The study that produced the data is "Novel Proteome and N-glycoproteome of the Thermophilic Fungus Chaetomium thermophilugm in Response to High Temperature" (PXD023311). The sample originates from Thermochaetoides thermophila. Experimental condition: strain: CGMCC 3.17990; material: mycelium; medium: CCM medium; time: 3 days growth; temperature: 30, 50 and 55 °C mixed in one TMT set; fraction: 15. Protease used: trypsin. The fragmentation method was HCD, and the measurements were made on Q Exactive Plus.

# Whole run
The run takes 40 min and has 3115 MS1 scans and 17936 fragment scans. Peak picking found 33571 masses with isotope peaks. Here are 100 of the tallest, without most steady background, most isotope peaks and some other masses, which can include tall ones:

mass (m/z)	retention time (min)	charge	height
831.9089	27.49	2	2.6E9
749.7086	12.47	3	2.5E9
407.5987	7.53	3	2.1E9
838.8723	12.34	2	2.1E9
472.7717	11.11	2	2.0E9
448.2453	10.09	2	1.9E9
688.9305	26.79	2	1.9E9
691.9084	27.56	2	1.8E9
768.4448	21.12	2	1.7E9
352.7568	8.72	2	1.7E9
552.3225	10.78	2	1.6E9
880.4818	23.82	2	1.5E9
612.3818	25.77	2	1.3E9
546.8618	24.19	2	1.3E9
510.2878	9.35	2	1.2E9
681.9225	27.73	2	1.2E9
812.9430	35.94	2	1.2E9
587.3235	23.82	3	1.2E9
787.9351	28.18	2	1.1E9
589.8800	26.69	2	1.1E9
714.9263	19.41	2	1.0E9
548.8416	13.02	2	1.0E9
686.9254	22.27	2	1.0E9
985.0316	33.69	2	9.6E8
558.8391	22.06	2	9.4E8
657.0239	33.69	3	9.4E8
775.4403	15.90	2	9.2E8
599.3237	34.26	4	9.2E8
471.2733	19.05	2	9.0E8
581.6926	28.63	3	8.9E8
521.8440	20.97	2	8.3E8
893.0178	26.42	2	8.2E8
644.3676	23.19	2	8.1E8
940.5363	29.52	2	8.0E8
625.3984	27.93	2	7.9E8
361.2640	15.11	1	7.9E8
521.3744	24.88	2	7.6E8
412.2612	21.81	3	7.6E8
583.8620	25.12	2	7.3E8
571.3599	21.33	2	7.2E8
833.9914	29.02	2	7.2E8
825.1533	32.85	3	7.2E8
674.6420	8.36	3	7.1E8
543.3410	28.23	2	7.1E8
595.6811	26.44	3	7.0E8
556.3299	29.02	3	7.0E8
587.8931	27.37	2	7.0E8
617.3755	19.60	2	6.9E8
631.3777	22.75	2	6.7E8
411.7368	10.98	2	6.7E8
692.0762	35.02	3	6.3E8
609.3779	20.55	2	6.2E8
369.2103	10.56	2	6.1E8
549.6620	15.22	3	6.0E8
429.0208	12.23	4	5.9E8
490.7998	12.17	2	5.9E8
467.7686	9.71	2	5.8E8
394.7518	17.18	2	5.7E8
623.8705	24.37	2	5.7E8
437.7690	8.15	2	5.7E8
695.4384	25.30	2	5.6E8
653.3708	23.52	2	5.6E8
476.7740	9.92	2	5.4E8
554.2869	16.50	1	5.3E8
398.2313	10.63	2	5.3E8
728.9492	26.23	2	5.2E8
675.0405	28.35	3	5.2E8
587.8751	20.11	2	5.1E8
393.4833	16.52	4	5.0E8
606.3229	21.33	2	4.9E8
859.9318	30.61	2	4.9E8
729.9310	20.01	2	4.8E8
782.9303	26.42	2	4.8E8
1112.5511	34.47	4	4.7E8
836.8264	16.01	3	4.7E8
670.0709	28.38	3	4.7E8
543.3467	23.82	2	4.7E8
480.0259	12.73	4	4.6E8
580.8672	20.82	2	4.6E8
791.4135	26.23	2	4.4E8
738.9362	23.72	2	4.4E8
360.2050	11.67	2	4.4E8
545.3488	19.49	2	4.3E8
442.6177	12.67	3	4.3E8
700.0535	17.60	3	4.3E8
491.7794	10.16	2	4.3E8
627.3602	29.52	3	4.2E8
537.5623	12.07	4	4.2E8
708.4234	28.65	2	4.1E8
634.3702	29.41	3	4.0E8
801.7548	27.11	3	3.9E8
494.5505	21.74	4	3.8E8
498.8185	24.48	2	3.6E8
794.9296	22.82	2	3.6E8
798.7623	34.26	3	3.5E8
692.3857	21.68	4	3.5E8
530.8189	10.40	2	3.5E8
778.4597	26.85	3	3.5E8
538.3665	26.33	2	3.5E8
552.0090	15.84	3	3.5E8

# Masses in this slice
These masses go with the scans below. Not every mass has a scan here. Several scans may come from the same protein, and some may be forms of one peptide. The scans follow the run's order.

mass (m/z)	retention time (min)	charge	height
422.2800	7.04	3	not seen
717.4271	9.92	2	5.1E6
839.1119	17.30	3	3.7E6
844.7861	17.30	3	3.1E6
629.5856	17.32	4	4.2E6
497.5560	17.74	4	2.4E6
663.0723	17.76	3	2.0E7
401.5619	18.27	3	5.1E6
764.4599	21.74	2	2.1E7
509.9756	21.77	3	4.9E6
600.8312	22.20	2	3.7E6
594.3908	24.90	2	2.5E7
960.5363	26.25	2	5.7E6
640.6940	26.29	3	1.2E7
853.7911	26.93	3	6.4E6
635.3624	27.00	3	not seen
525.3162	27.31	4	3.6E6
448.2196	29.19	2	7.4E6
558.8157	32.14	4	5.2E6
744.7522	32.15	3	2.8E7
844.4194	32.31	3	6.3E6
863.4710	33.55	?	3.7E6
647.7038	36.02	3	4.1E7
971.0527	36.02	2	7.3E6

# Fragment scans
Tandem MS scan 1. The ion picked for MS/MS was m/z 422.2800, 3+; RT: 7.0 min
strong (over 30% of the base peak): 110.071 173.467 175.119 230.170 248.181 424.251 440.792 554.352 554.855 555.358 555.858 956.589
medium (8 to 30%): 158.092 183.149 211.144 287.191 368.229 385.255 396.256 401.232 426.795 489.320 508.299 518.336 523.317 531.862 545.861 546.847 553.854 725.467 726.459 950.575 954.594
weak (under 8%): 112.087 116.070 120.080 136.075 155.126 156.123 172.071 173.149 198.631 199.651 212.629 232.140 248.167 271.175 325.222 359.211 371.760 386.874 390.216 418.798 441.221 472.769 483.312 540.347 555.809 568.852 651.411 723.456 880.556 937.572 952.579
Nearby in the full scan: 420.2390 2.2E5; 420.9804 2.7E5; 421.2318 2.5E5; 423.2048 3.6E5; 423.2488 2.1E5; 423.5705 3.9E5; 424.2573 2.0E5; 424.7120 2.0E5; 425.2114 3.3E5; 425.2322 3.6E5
Matched peaks: 110.071 immonium H; 112.087 immonium R-NH3; 158.092 y1-NH3; 175.119 y1; 212.629 b2++; 230.170 cleaved tag; 271.175 y2-NH3; 287.191 b1; 368.229 y3-NH3; 371.760 y4++; 385.255 y3; 396.256 a2; 424.251 b2; 440.792 b4++; 489.320 b5++; 523.317 b3; 545.861 b6++
ID: [TMT6plex]-GHVK[TMT6plex]PIR
Assignment confidence: firm
From: 40S ribosomal protein S26 (CTHT_0018830, G0S2X4, Chaetomium thermophilum)

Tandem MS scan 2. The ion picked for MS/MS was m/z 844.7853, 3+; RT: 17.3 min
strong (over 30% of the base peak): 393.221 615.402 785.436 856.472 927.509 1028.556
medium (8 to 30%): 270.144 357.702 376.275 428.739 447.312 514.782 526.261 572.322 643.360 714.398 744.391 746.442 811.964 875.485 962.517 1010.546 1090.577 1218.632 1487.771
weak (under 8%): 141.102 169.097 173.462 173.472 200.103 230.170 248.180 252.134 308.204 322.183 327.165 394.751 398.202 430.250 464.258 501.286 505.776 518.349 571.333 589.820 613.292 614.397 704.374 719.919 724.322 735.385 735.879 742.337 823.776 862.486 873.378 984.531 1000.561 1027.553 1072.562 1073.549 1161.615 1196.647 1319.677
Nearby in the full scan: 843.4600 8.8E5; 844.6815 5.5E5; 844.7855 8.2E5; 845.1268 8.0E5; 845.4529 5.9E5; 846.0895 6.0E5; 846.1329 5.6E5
Matched peaks: 141.102 internal-PA-CO; 169.097 internal-PA; 200.103 internal-AQ; 230.170 cleaved tag; 308.204 y4++; 376.275 y1; 430.250 b2; 447.312 y2; 501.286 b3; 518.349 y3; 572.322 b4; 615.402 y4; 643.360 b5; 714.398 b6; 746.442 y5; 785.436 b7; 856.472 b8; 875.485 y6; 927.509 b9; 962.517 y7; 1000.561 a10; 1010.546 b10-H2O; 1028.556 b10; 1072.562 y8-H2O; 1073.549 y8-NH3; 1090.577 y8; 1161.615 y9; 1218.632 y10; 1319.677 y11
ID: [TMT6plex]-EAAAAAAAATP[Oxidation]ATGAQSEMPAAK[TMT6plex] as its M+1 isotope
Assignment confidence: good
From: Mitochondrial thiamine pyrophosphate carrier 1 (CTHT_0045240, G0S9B6, Chaetomium thermophilum)

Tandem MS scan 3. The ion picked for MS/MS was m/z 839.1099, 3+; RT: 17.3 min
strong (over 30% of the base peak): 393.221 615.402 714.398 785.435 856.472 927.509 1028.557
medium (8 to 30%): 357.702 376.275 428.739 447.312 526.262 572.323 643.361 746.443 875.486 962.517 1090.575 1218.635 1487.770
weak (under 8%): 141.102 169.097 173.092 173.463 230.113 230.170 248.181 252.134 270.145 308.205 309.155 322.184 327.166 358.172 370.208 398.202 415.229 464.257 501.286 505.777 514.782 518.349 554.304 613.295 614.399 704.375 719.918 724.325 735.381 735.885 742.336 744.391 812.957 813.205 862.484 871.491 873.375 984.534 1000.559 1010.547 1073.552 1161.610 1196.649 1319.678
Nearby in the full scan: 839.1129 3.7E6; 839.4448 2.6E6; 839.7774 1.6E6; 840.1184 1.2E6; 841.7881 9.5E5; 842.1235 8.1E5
Matched peaks: 141.102 internal-PA-CO; 169.097 internal-PA; 173.092 internal-AT; 230.113 internal-ATG; 230.170 cleaved tag; 252.134 internal-ATP-H2O; 270.145 internal-ATP; 308.205 y4++; 327.166 internal-PATG; 358.172 internal-TGAQ; 376.275 y1; 398.202 internal-PATGA; 447.312 y2; 501.286 b3; 518.349 y3; 526.262 internal-PATGAQ; 572.323 b4; 615.402 y4; 643.361 b5; 714.398 b6; 735.381 y13-H2O++; 735.885 y13-H2O++ 13C; 744.391 y13++; 746.443 y5; 785.435 b7; 856.472 b8; 875.486 y6; 927.509 b9; 962.517 y7; 1000.559 a10; 1010.547 b10-H2O; 1028.557 b10; 1073.552 y8-NH3; 1090.575 y8; 1161.610 y9; 1196.649 b12; 1218.635 y10; 1319.678 y11; 1487.770 y13
ID: [TMT6plex]-EAAAAAAAATPATGAQSEMPAAK[TMT6plex]
Assignment confidence: firm
From: Mitochondrial thiamine pyrophosphate carrier 1 (CTHT_0045240, G0S9B6, Chaetomium thermophilum)

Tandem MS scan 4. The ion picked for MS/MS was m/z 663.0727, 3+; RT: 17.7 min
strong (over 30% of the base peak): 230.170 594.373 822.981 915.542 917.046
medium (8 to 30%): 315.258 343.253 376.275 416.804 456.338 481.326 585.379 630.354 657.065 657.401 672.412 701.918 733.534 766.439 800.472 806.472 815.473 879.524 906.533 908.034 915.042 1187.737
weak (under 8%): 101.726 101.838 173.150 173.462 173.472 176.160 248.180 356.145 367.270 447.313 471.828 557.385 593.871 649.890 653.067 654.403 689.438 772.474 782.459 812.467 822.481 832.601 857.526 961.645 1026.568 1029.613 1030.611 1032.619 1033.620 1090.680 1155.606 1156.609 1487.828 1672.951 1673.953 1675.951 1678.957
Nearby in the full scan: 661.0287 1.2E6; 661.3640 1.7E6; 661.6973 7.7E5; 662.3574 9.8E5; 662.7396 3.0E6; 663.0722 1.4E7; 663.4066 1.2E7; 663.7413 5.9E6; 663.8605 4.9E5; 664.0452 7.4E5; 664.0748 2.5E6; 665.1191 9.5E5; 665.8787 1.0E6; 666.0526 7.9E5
Matched peaks: 230.170 cleaved tag; 315.258 a1; 343.253 b1; 356.145 internal-PEE; 367.270 y2++; 376.275 y1; 416.804 y3++; 456.338 b2; 481.326 y4++; 557.385 a3; 585.379 b3; 594.373 y6++; 649.890 y7-NH3++; 654.403 b4-H2O; 657.065 p-H2O+++; 657.401 p-NH3+++; 672.412 b4; 701.918 y8++; 733.534 y2; 766.439 y9++; 772.474 a5; 782.459 b5-H2O; 800.472 b5; 806.472 b10++; 812.467 internal-PEEVK[TMT6plex]; 822.981 y10++; 832.601 y3; 961.645 y4; 1026.568 b7; 1090.680 y5; 1155.606 b8; 1156.609 b8 13C; 1187.737 y6
ID: [TMT6plex]-ILESQPEEVK[TMT6plex]K[TMT6plex]
Assignment confidence: firm
From: Arsenite methyltransferase (CTHT_0041800, G0SAC6, Chaetomium thermophilum)

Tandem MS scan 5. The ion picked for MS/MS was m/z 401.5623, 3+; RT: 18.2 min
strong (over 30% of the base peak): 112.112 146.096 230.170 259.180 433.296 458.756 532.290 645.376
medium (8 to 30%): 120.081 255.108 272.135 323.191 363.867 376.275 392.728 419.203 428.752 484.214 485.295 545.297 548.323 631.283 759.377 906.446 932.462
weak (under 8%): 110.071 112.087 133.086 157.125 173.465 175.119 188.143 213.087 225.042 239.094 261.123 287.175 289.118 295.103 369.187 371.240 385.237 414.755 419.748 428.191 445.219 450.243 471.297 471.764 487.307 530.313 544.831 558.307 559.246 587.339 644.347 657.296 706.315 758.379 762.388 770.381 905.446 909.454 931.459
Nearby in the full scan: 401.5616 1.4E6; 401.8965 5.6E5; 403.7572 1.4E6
Matched peaks: -
ID: unknown

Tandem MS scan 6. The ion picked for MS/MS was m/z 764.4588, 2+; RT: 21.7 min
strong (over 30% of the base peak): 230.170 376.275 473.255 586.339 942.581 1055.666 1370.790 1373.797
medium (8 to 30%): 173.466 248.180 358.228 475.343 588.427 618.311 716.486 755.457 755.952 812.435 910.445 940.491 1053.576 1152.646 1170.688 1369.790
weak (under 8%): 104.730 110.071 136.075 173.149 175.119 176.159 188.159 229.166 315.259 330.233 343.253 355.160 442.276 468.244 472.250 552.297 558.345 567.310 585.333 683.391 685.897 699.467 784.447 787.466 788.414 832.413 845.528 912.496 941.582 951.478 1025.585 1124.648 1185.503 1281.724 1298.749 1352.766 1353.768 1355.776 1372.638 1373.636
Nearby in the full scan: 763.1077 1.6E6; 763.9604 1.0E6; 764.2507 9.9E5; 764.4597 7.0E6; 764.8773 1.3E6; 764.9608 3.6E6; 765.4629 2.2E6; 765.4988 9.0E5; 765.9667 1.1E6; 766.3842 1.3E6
Matched peaks: 230.170 cleaved tag; 330.233 a1; 355.160 internal-PEQ; 358.228 b1; 376.275 y1; 468.244 internal-LPEQ; 473.255 b2; 475.343 y2; 558.345 a3; 567.310 internal-PEQLV; 586.339 b3; 588.427 y3; 683.391 b4; 716.486 y4; 755.457 p-H2O++; 755.952 p-NH3++; 812.435 b5; 845.528 y5; 912.496 a6; 940.491 b6; 942.581 y6; 1025.585 a7; 1053.576 b7; 1055.666 y7; 1124.648 a8; 1152.646 b8; 1170.688 y8
ID: [TMT6plex]-QDLPEQLVK[TMT6plex]
Assignment confidence: firm
From: Arsenite methyltransferase (CTHT_0041800, G0SAC6, Chaetomium thermophilum)

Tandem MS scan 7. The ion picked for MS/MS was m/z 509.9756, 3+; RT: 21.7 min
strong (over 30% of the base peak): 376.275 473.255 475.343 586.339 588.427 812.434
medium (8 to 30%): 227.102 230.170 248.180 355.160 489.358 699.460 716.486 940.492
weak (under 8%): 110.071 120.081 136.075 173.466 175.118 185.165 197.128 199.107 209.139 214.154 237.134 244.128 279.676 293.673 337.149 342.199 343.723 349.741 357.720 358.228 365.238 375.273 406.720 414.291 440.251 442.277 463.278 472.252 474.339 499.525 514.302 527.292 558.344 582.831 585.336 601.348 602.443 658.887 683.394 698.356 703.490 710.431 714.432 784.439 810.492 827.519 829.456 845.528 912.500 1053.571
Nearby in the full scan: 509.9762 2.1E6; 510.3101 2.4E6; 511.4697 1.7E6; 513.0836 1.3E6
The same neutral mass as scan 6, in a different charge state and at about the same time. Recurring here: that scan's b5, b6, b7, y1, y2, y3, y4 and y5.
Matched peaks: 199.107 internal-PE-CO; 227.102 internal-PE; 230.170 cleaved tag; 337.149 internal-PEQ-H2O; 355.160 internal-PEQ; 358.228 b1; 376.275 y1; 463.278 y6-NH3++; 473.255 b2; 475.343 y2; 558.344 a3; 586.339 b3; 588.427 y3; 683.394 b4; 699.460 y4-NH3; 716.486 y4; 784.439 a5; 812.434 b5; 827.519 y5-H2O; 845.528 y5; 912.500 a6; 940.492 b6; 1053.571 b7
ID: [TMT6plex]-QDLPEQLVK[TMT6plex]
Assignment confidence: firm
From: Arsenite methyltransferase (CTHT_0041800, G0SAC6, Chaetomium thermophilum)

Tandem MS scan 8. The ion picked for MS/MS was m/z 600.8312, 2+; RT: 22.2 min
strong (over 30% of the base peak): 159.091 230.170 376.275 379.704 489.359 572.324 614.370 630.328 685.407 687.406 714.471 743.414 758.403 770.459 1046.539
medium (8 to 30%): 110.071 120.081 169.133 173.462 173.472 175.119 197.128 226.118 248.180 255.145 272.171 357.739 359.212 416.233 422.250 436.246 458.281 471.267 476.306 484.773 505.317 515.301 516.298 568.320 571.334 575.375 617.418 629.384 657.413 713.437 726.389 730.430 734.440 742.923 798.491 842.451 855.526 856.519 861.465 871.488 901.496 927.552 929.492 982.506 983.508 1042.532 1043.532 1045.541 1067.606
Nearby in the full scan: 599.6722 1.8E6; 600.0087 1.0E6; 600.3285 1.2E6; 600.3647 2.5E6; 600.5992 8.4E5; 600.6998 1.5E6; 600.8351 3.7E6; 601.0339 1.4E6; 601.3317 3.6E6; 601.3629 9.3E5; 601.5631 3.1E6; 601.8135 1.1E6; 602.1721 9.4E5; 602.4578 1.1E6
Matched peaks: 159.091 immonium W; 175.119 y1; 230.170 cleaved tag; 255.145 y2-NH3; 272.171 y2; 359.212 b1; 571.334 y4; 630.328 b4; 743.414 b5; 842.451 y7; 901.496 a6; 929.492 b6
ID: [TMT6plex]-EAAELWPR
Assignment confidence: firm
From: 60S ribosomal protein l23-like protein (CTHT_0074440, G0SI44, Chaetomium thermophilum)

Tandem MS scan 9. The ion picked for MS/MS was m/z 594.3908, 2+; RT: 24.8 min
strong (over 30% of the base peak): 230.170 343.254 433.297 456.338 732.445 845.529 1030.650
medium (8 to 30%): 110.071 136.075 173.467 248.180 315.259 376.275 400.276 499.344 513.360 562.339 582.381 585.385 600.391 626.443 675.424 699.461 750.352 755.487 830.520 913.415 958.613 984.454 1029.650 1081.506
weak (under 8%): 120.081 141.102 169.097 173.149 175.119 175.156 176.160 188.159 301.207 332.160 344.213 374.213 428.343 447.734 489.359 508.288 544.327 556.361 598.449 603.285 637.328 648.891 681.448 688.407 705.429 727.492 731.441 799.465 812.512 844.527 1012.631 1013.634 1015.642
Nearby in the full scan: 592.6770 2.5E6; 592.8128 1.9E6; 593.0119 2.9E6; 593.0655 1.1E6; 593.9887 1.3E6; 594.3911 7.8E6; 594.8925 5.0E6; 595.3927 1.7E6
Matched peaks: 230.170 cleaved tag; 315.259 a1; 343.254 b1; 376.275 y1; 428.343 a2; 433.297 y2; 456.338 b2; 513.360 b3; 544.327 y3-H2O; 562.339 y3; 585.385 p-H2O++; 598.449 a4; 626.443 b4; 675.424 y4; 727.492 a5; 732.445 y5; 755.487 b5; 812.512 b6; 845.529 y6
ID: [TMT6plex]-LLGLEGK[TMT6plex]
Assignment confidence: firm
From: nicotinamidase (CTHT_0055280, G0SBY9, Chaetomium thermophilum)

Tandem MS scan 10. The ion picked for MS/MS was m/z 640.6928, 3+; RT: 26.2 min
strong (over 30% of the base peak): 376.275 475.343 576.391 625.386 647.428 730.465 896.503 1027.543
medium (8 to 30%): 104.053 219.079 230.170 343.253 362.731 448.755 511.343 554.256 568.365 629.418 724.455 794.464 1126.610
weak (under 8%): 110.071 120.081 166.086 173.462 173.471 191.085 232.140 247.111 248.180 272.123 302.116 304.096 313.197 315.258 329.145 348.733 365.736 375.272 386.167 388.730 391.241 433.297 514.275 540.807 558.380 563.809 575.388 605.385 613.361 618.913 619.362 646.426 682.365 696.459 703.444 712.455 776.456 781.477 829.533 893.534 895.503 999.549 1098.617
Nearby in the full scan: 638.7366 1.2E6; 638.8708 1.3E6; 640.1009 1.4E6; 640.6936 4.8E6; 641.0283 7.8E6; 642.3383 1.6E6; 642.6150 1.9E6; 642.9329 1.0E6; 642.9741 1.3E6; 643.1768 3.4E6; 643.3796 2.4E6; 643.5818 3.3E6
Matched peaks: 104.053 immonium M; 191.085 internal-M[Oxidation]A-CO; 219.079 internal-M[Oxidation]A; 230.170 cleaved tag; 247.111 internal-VM[Oxidation]; 272.123 internal-VGD; 304.096 internal-GDM; 315.258 a1; 329.145 internal-GVGD; 343.253 b1; 376.275 y1; 388.730 y5-H2O++; 475.343 y2; 511.343 b3; 558.380 y3-H2O; 568.365 b4; 576.391 y3; 619.362 p-CH4SO+++; 625.386 b5; 629.418 y4-H2O; 647.428 y4; 696.459 a6; 724.455 b6; 730.465 y5-CH4SO; 776.456 y5-H2O; 781.477 b7; 794.464 y5; 829.533 y6-CH4SO; 893.534 y6; 896.503 b8; 999.549 a9; 1027.543 b9; 1098.617 a10; 1126.610 b10
ID: [TMT6plex]-LPAGGVGDMVM[Oxidation]ATVK[TMT6plex]
Assignment confidence: firm
From: 60S ribosomal protein l23-like protein (CTHT_0074440, G0SI44, Chaetomium thermophilum)

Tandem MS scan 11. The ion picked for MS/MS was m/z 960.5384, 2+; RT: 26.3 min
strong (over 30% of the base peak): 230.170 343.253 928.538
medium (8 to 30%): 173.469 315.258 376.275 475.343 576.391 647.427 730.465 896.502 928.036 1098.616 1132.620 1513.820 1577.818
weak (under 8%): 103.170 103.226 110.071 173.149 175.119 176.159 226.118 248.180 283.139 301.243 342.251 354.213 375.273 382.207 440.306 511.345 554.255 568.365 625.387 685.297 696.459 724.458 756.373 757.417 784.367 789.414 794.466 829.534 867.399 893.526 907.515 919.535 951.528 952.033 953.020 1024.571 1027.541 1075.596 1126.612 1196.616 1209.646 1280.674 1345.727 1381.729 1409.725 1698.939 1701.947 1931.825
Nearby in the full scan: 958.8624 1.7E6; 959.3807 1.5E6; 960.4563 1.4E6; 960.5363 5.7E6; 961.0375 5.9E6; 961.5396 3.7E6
Same neutral mass as scan 10, at another charge and at about the same time. The peaks in common include that scan's b9, b10, y1, y2, y3, y4, y5 and y6.
Matched peaks: 226.118 internal-PAG; 230.170 cleaved tag; 283.139 internal-PAGG; 315.258 a1; 343.253 b1; 376.275 y1; 382.207 internal-PAGGV; 440.306 b2; 475.343 y2; 511.345 b3; 568.365 b4; 576.391 y3; 625.387 b5; 647.427 y4; 696.459 a6; 724.458 b6; 730.465 y5-CH4SO; 757.417 y14-CH4SO++; 789.414 y14++; 794.466 y5; 829.534 y6-CH4SO; 893.526 y6; 896.502 b8; 928.538 p-CH4SO++; 951.528 p-H2O++; 952.033 p-H2O++ 13C; 1024.571 y7; 1027.541 b9; 1075.596 y8-CH4SO; 1098.616 a10; 1126.612 b10; 1132.620 y9-CH4SO; 1196.616 y9; 1209.646 b11-CH4SO; 1345.727 y12-CH4SO; 1381.729 b13-CH4SO; 1409.725 y12; 1513.820 y14-CH4SO; 1577.818 y14
ID: [TMT6plex]-LPAGGVGDMVM[Oxidation]ATVK[TMT6plex]
Assignment confidence: firm
From: 60S ribosomal protein l23-like protein (CTHT_0074440, G0SI44, Chaetomium thermophilum)

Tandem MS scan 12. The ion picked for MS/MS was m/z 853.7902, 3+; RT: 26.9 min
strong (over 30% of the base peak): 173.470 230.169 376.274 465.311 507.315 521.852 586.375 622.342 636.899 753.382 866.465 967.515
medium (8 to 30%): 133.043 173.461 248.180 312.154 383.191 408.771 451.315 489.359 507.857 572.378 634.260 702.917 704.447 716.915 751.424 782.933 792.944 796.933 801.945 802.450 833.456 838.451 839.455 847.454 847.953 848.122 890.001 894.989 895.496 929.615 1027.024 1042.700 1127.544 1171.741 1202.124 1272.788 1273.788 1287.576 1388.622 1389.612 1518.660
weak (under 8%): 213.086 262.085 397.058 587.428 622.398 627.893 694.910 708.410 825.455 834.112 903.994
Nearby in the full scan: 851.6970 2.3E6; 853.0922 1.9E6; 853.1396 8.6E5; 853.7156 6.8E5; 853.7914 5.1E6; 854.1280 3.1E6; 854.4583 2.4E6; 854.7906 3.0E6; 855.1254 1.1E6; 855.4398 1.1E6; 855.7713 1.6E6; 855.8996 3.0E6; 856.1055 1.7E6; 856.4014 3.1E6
Matched peaks: 133.043 immonium C(cam); 230.169 cleaved tag; 262.085 internal-TC[Carbamidomethyl]; 376.274 y1; 408.771 b4++; 465.311 b5++; 507.315 y2; 521.852 b6++; 586.375 b7++; 587.428 b1; 622.342 y3; 627.893 b8-H2O++; 636.899 b8++; 716.915 b9++; 753.382 y4; 796.933 b10++; 838.451 b11-H2O++; 847.454 b11++; 847.953 b11++ 13C; 848.122 p-NH3+++; 866.465 y5; 894.989 b12-H2O++; 895.496 b12-H2O++ 13C; 903.994 b12++; 929.615 b5; 967.515 y6; 1027.024 b14++; 1042.700 b6; 1127.544 y7; 1171.741 b7; 1272.788 b8; 1273.788 b8 13C; 1287.576 y8; 1388.622 y9
ID: [TMT6plex]-K[TMT6plex]AGTLLETC[Carbamidomethyl]C[Carbamidomethyl]TIMDMK[TMT6plex]
Assignment confidence: firm
From: CRAL-TRIO domain-containing protein (CTHT_0016350, G0S286, Chaetomium thermophilum)

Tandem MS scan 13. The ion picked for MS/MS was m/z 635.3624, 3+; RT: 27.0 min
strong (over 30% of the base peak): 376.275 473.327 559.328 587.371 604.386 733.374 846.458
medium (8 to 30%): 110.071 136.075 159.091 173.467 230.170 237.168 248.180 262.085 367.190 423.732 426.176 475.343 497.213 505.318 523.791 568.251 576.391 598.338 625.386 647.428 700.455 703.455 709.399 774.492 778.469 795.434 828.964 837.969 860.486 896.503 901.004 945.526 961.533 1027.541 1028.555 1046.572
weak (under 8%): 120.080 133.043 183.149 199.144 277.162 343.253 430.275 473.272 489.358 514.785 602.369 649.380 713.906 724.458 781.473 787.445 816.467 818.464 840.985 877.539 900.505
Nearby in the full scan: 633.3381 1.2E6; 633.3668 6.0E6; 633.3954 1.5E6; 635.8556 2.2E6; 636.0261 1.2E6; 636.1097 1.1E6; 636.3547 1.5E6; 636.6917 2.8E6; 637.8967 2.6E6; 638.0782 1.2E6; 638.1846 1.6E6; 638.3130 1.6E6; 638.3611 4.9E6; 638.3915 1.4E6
Against scan 10, this peptide measures about 15.99 Da lighter. The peaks in common include that scan's b6, b7, b8, b9, y1, y2, y3 and y4. Shifted by that mass: that scan's y5 to 778.469, y6 to 877.539.
Matched peaks: 230.170 cleaved tag; 343.253 b1; 376.275 y1; 475.343 y2; 576.391 y3; 625.386 b5; 647.428 y4; 724.458 b6; 778.469 y5; 781.473 b7; 877.539 y6; 896.503 b8; 1027.541 b9
ID: [TMT6plex]-LPAGGVGDMVMATVK[TMT6plex]
Assignment confidence: firm
From: 60S ribosomal protein l23-like protein (CTHT_0074440, G0SI44, Chaetomium thermophilum)

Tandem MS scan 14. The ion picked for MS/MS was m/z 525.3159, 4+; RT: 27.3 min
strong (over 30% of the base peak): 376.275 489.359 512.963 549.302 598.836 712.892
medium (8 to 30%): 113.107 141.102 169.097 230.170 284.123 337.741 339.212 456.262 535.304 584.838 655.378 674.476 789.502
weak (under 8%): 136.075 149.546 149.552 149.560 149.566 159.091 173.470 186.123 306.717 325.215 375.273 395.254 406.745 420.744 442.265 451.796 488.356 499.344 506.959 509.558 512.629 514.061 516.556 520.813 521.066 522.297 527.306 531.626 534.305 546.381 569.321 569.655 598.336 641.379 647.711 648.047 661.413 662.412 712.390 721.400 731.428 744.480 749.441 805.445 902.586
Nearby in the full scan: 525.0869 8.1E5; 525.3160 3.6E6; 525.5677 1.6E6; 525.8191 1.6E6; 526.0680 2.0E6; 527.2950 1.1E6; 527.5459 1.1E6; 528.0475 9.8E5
Matched peaks: -
ID: unidentified

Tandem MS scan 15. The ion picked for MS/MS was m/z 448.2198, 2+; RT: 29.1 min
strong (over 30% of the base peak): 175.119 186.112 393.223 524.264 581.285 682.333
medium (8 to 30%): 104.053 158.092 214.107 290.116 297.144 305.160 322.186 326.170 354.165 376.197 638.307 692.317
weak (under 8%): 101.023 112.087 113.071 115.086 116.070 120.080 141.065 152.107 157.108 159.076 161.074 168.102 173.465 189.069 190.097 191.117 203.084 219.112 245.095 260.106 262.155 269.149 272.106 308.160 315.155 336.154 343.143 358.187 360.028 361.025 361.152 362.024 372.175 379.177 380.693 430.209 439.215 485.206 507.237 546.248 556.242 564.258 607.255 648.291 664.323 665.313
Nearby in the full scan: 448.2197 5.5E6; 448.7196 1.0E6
Matched peaks: -
ID: unknown

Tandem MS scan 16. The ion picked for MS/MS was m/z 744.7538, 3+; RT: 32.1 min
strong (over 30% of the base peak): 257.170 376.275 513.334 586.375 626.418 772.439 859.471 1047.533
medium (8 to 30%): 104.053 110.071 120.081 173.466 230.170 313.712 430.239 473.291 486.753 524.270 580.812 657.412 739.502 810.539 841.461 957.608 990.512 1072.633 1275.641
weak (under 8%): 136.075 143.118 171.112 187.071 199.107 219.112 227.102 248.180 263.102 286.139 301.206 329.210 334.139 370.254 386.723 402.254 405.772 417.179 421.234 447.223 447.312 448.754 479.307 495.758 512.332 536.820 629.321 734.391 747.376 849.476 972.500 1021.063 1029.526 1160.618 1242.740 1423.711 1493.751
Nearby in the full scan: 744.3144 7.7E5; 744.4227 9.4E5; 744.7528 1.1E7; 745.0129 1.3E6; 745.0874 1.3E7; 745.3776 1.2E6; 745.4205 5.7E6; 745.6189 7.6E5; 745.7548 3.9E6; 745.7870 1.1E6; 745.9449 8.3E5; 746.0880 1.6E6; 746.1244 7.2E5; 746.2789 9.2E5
Matched peaks: 104.053 immonium M; 110.071 immonium H; 120.081 immonium F; 143.118 internal-GI-CO; 171.112 internal-GI; 187.071 internal-AD; 219.112 internal-FA; 230.170 cleaved tag; 257.170 y2++; 263.102 internal-DF; 286.139 internal-GID; 301.206 b1; 313.712 y3++; 334.139 internal-DFA; 370.254 y4++; 376.275 y1; 402.254 b2; 405.772 y5++; 417.179 internal-MGID; 447.223 internal-IDFA; 473.291 b3; 479.307 y6++; 513.334 y2; 536.820 y7++; 586.375 b4; 626.418 y3; 657.412 b5; 739.502 y4; 772.439 b6; 810.539 y5; 841.461 b7-H2O; 859.471 b7; 957.608 y6; 972.500 b8-H2O; 990.512 b8; 1029.526 b9-H2O; 1047.533 b9; 1072.633 y7; 1160.618 b10; 1242.740 y9; 1275.641 b11; 1493.751 b13
ID: [TMT6plex]-ATAIADSMGIDFALIHK[TMT6plex]
Assignment confidence: firm
From: ribose-phosphate diphosphokinase (CTHT_0004740, G0RXY6, Chaetomium thermophilum)

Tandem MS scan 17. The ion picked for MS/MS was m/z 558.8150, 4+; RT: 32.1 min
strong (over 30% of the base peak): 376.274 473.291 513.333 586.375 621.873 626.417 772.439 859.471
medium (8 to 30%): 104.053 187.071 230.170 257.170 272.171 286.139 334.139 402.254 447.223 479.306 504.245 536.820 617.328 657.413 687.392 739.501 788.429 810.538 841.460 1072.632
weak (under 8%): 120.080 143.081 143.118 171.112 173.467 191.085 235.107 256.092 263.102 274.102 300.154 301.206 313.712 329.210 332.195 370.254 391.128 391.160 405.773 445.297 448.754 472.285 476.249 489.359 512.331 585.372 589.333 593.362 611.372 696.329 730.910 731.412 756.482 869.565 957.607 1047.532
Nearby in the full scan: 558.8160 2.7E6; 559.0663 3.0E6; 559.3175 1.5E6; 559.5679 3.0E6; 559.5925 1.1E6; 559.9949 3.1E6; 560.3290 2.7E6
Same neutral mass as scan 16, in a different charge state and at about the same time. Recurring here: scan 16's y4, y4++, y5, y5++, y6, y6++, y7 and y7++.
Matched peaks: 104.053 immonium M; 120.080 immonium F; 143.118 internal-GI-CO; 171.112 internal-GI; 187.071 internal-AD; 230.170 cleaved tag; 235.107 internal-DF-CO; 256.092 internal-ADS-H2O; 257.170 y2++; 263.102 internal-DF; 274.102 internal-ADS; 286.139 internal-GID; 300.154 internal-IAD; 301.206 b1; 313.712 y3++; 332.195 internal-FAL; 334.139 internal-DFA; 370.254 y4++; 376.274 y1; 391.128 internal-DSMG; 402.254 b2; 405.773 y5++; 445.297 a3; 447.223 internal-IDFA; 473.291 b3; 479.306 y6++; 513.333 y2; 536.820 y7++; 586.375 b4; 593.362 y8++; 621.873 y9++; 626.417 y3; 657.413 b5; 687.392 y10++; 730.910 y11++; 731.412 y11++ 13C; 739.501 y4; 772.439 b6; 788.429 y12++; 810.538 y5; 841.460 b7-H2O; 859.471 b7; 957.607 y6; 1047.532 b9; 1072.632 y7
ID: [TMT6plex]-ATAIADSMGIDFALIHK[TMT6plex]
Assignment confidence: firm
From: ribose-phosphate diphosphokinase (CTHT_0004740, G0RXY6, Chaetomium thermophilum)

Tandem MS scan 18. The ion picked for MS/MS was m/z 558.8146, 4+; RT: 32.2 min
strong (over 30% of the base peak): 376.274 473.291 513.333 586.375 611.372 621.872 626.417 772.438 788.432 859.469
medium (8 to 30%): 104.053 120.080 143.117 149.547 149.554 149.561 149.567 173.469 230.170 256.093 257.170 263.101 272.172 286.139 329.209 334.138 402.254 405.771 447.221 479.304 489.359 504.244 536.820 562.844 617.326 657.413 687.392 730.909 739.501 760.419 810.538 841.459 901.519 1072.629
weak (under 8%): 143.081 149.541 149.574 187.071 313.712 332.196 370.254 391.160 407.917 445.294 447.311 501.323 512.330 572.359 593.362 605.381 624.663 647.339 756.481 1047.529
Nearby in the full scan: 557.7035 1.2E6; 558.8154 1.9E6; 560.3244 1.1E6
The same precursor as scan 17 and at about the same time. Recurring here: that scan's y5++, y6++, y7, y7++, y8++, y9++, y10++ and y11++.
Matched peaks: 104.053 immonium M; 120.080 immonium F; 187.071 internal-AD; 230.170 cleaved tag; 257.170 y2++; 263.101 internal-DF; 286.139 internal-GID; 313.712 y3++; 332.196 internal-FAL; 334.138 internal-DFA; 370.254 y4++; 376.274 y1; 402.254 b2; 405.771 y5++; 445.294 a3; 447.221 internal-IDFA; 473.291 b3; 479.304 y6++; 513.333 y2; 536.820 y7++; 586.375 b4; 593.362 y8++; 621.872 y9++; 626.417 y3; 657.413 b5; 687.392 y10++; 730.909 y11++; 739.501 y4; 772.438 b6; 810.538 y5; 841.459 b7-H2O; 859.469 b7; 1047.529 b9; 1072.629 y7
ID: [TMT6plex]-ATAIADSMGIDFALIHK[TMT6plex]
Assignment confidence: firm
From: ribose-phosphate diphosphokinase (CTHT_0004740, G0RXY6, Chaetomium thermophilum)

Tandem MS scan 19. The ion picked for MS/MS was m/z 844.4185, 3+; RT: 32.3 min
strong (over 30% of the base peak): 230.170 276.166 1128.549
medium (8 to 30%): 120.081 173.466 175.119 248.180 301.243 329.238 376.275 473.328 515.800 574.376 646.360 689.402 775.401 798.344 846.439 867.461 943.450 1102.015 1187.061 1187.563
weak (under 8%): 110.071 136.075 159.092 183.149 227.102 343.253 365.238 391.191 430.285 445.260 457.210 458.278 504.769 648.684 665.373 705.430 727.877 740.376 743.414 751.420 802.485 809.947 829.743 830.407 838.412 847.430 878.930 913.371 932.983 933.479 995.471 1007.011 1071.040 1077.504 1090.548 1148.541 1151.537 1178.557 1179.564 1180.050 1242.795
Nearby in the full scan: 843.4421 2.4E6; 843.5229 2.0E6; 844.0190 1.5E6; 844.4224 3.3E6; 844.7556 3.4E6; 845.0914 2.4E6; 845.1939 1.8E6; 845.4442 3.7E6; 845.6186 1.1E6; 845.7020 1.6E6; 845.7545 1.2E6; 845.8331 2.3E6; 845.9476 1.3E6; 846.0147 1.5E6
Matched peaks: 120.081 immonium F; 175.119 y1; 230.170 cleaved tag; 276.166 y2; 301.243 a1; 329.238 b1; 391.191 y3; 430.285 b2; 646.360 b4; 727.877 y10++; 775.401 b5; 798.344 y6; 809.947 b11++; 838.412 p-H2O+++; 846.439 b6; 867.461 b12++; 878.930 y13++; 913.371 y7; 932.983 b13++; 933.479 b13++ 13C; 943.450 y14++; 1071.040 b15++; 1077.504 b8; 1102.015 y17++; 1128.549 b16++; 1148.541 b9
ID: [TMT6plex]-VTTDEAC[Carbamidomethyl]AAIK[TMT6plex]DMFEDTR
Assignment confidence: firm
From: Threonine dehydratase (CTHT_0048140, G0SAX5, Chaetomium thermophilum)

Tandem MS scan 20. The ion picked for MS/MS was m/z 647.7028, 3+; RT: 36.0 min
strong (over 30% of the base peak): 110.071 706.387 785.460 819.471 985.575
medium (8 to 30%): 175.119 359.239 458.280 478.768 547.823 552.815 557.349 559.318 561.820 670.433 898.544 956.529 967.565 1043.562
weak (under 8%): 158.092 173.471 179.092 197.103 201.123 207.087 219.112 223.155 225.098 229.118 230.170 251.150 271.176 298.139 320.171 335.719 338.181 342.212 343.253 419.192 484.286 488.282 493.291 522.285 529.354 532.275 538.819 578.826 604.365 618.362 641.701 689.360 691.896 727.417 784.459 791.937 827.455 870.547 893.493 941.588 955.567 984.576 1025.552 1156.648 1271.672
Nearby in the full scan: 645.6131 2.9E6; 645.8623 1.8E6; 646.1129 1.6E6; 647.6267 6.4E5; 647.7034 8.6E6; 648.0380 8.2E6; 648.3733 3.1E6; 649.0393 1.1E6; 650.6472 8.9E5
Matched peaks: 110.071 immonium H; 158.092 y1-NH3; 175.119 y1; 197.103 internal-SH-CO; 201.123 internal-IS; 207.087 internal-SH-H2O; 219.112 internal-FA; 223.155 internal-HI-CO; 225.098 internal-SH; 229.118 internal-LD; 230.170 cleaved tag; 251.150 internal-HI; 271.176 y2-NH3; 320.171 internal-ISH-H2O; 338.181 internal-ISH; 342.212 y3-NH3; 343.253 b1; 359.239 y3; 419.192 internal-FAEA; 458.280 b2; 478.768 y8++; 488.282 y4; 522.285 y9++; 529.354 a3; 552.815 b8-H2O++; 557.349 b3; 559.318 y5; 561.820 b8++; 578.826 y10++; 618.362 b9++; 641.701 p-H2O+++; 670.433 b4; 689.360 y6-NH3; 691.896 b10++; 706.387 y6; 727.417 b11++; 785.460 b5; 791.937 b12++; 819.471 y7; 827.455 b13++; 870.547 a6; 898.544 b6; 956.529 y8; 967.565 b7-H2O; 985.575 b7; 1025.552 y9-H2O; 1043.562 y9; 1156.648 y10; 1271.672 y11
ID: [TMT6plex]-LDVLDISHIFAEAIR
Assignment confidence: firm
From: ribose-phosphate diphosphokinase (CTHT_0004740, G0RXY6, Chaetomium thermophilum)

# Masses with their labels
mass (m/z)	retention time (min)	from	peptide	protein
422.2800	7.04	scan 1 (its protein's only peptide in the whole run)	[TMT6plex]-GHVK[TMT6plex]PIR	40S ribosomal protein S26 (G0S2X4) (rests on one peptide)
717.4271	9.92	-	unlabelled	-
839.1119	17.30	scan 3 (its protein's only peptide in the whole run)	[TMT6plex]-EAAAAAAAATPATGAQSEMPAAK[TMT6plex]	Mitochondrial thiamine pyrophosphate carrier 1 (G0S9B6) (rests on one peptide)
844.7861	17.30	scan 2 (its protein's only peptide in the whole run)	[TMT6plex]-EAAAAAAAATP[Oxidation]ATGAQSEMPAAK[TMT6plex] as its M+1 isotope	Mitochondrial thiamine pyrophosphate carrier 1 (G0S9B6) (rests on one peptide)
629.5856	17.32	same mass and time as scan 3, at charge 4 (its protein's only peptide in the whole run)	[TMT6plex]-EAAAAAAAATPATGAQSEMPAAK[TMT6plex]	Mitochondrial thiamine pyrophosphate carrier 1 (G0S9B6) (rests on one peptide)
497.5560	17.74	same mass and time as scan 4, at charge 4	[TMT6plex]-ILESQPEEVK[TMT6plex]K[TMT6plex]	Arsenite methyltransferase (G0SAC6)
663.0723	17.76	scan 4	[TMT6plex]-ILESQPEEVK[TMT6plex]K[TMT6plex]	Arsenite methyltransferase (G0SAC6)
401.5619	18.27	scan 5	unlabelled	-
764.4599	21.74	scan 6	[TMT6plex]-QDLPEQLVK[TMT6plex]	Arsenite methyltransferase (G0SAC6)
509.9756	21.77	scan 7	[TMT6plex]-QDLPEQLVK[TMT6plex]	Arsenite methyltransferase (G0SAC6)
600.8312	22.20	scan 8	[TMT6plex]-EAAELWPR	60S ribosomal protein l23-like protein (G0SI44)
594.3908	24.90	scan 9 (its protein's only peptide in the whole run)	[TMT6plex]-LLGLEGK[TMT6plex]	nicotinamidase (G0SBY9) (rests on one peptide)
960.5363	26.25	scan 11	[TMT6plex]-LPAGGVGDMVM[Oxidation]ATVK[TMT6plex]	60S ribosomal protein l23-like protein (G0SI44)
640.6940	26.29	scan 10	[TMT6plex]-LPAGGVGDMVM[Oxidation]ATVK[TMT6plex]	60S ribosomal protein l23-like protein (G0SI44)
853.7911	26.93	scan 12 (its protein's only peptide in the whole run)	[TMT6plex]-K[TMT6plex]AGTLLETC[Carbamidomethyl]C[Carbamidomethyl]TIMDMK[TMT6plex]	CRAL-TRIO domain-containing protein (G0S286) (rests on one peptide)
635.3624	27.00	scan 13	[TMT6plex]-LPAGGVGDMVMATVK[TMT6plex]	60S ribosomal protein l23-like protein (G0SI44)
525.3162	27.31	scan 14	unlabelled	-
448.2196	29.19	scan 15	unlabelled	-
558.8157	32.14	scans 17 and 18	[TMT6plex]-ATAIADSMGIDFALIHK[TMT6plex]	ribose-phosphate diphosphokinase (G0RXY6)
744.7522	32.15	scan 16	[TMT6plex]-ATAIADSMGIDFALIHK[TMT6plex]	ribose-phosphate diphosphokinase (G0RXY6)
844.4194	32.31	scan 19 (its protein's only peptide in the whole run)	[TMT6plex]-VTTDEAC[Carbamidomethyl]AAIK[TMT6plex]DMFEDTR	Threonine dehydratase (G0SAX5) (rests on one peptide)
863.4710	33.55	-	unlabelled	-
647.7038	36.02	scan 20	[TMT6plex]-LDVLDISHIFAEAIR	ribose-phosphate diphosphokinase (G0RXY6)
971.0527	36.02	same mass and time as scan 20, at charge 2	[TMT6plex]-LDVLDISHIFAEAIR	ribose-phosphate diphosphokinase (G0RXY6)

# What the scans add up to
- Scans 4, 6 and 7: 2 peptides of Arsenite methyltransferase (CTHT_0041800, G0SAC6, Chaetomium thermophilum). These scans cover residues 111-121 and 185-193 of its 352 residues.
- Scans 8, 10, 11 and 13: 2 peptides of 60S ribosomal protein l23-like protein (CTHT_0074440, G0SI44, Chaetomium thermophilum). These scans cover residues 51-65 and 123-130 of its 139 residues.
- Scans 16, 17, 18 and 20: 2 peptides of ribose-phosphate diphosphokinase (CTHT_0004740, G0RXY6, Chaetomium thermophilum). These scans cover residues 272-288 and 406-420 of its 435 residues.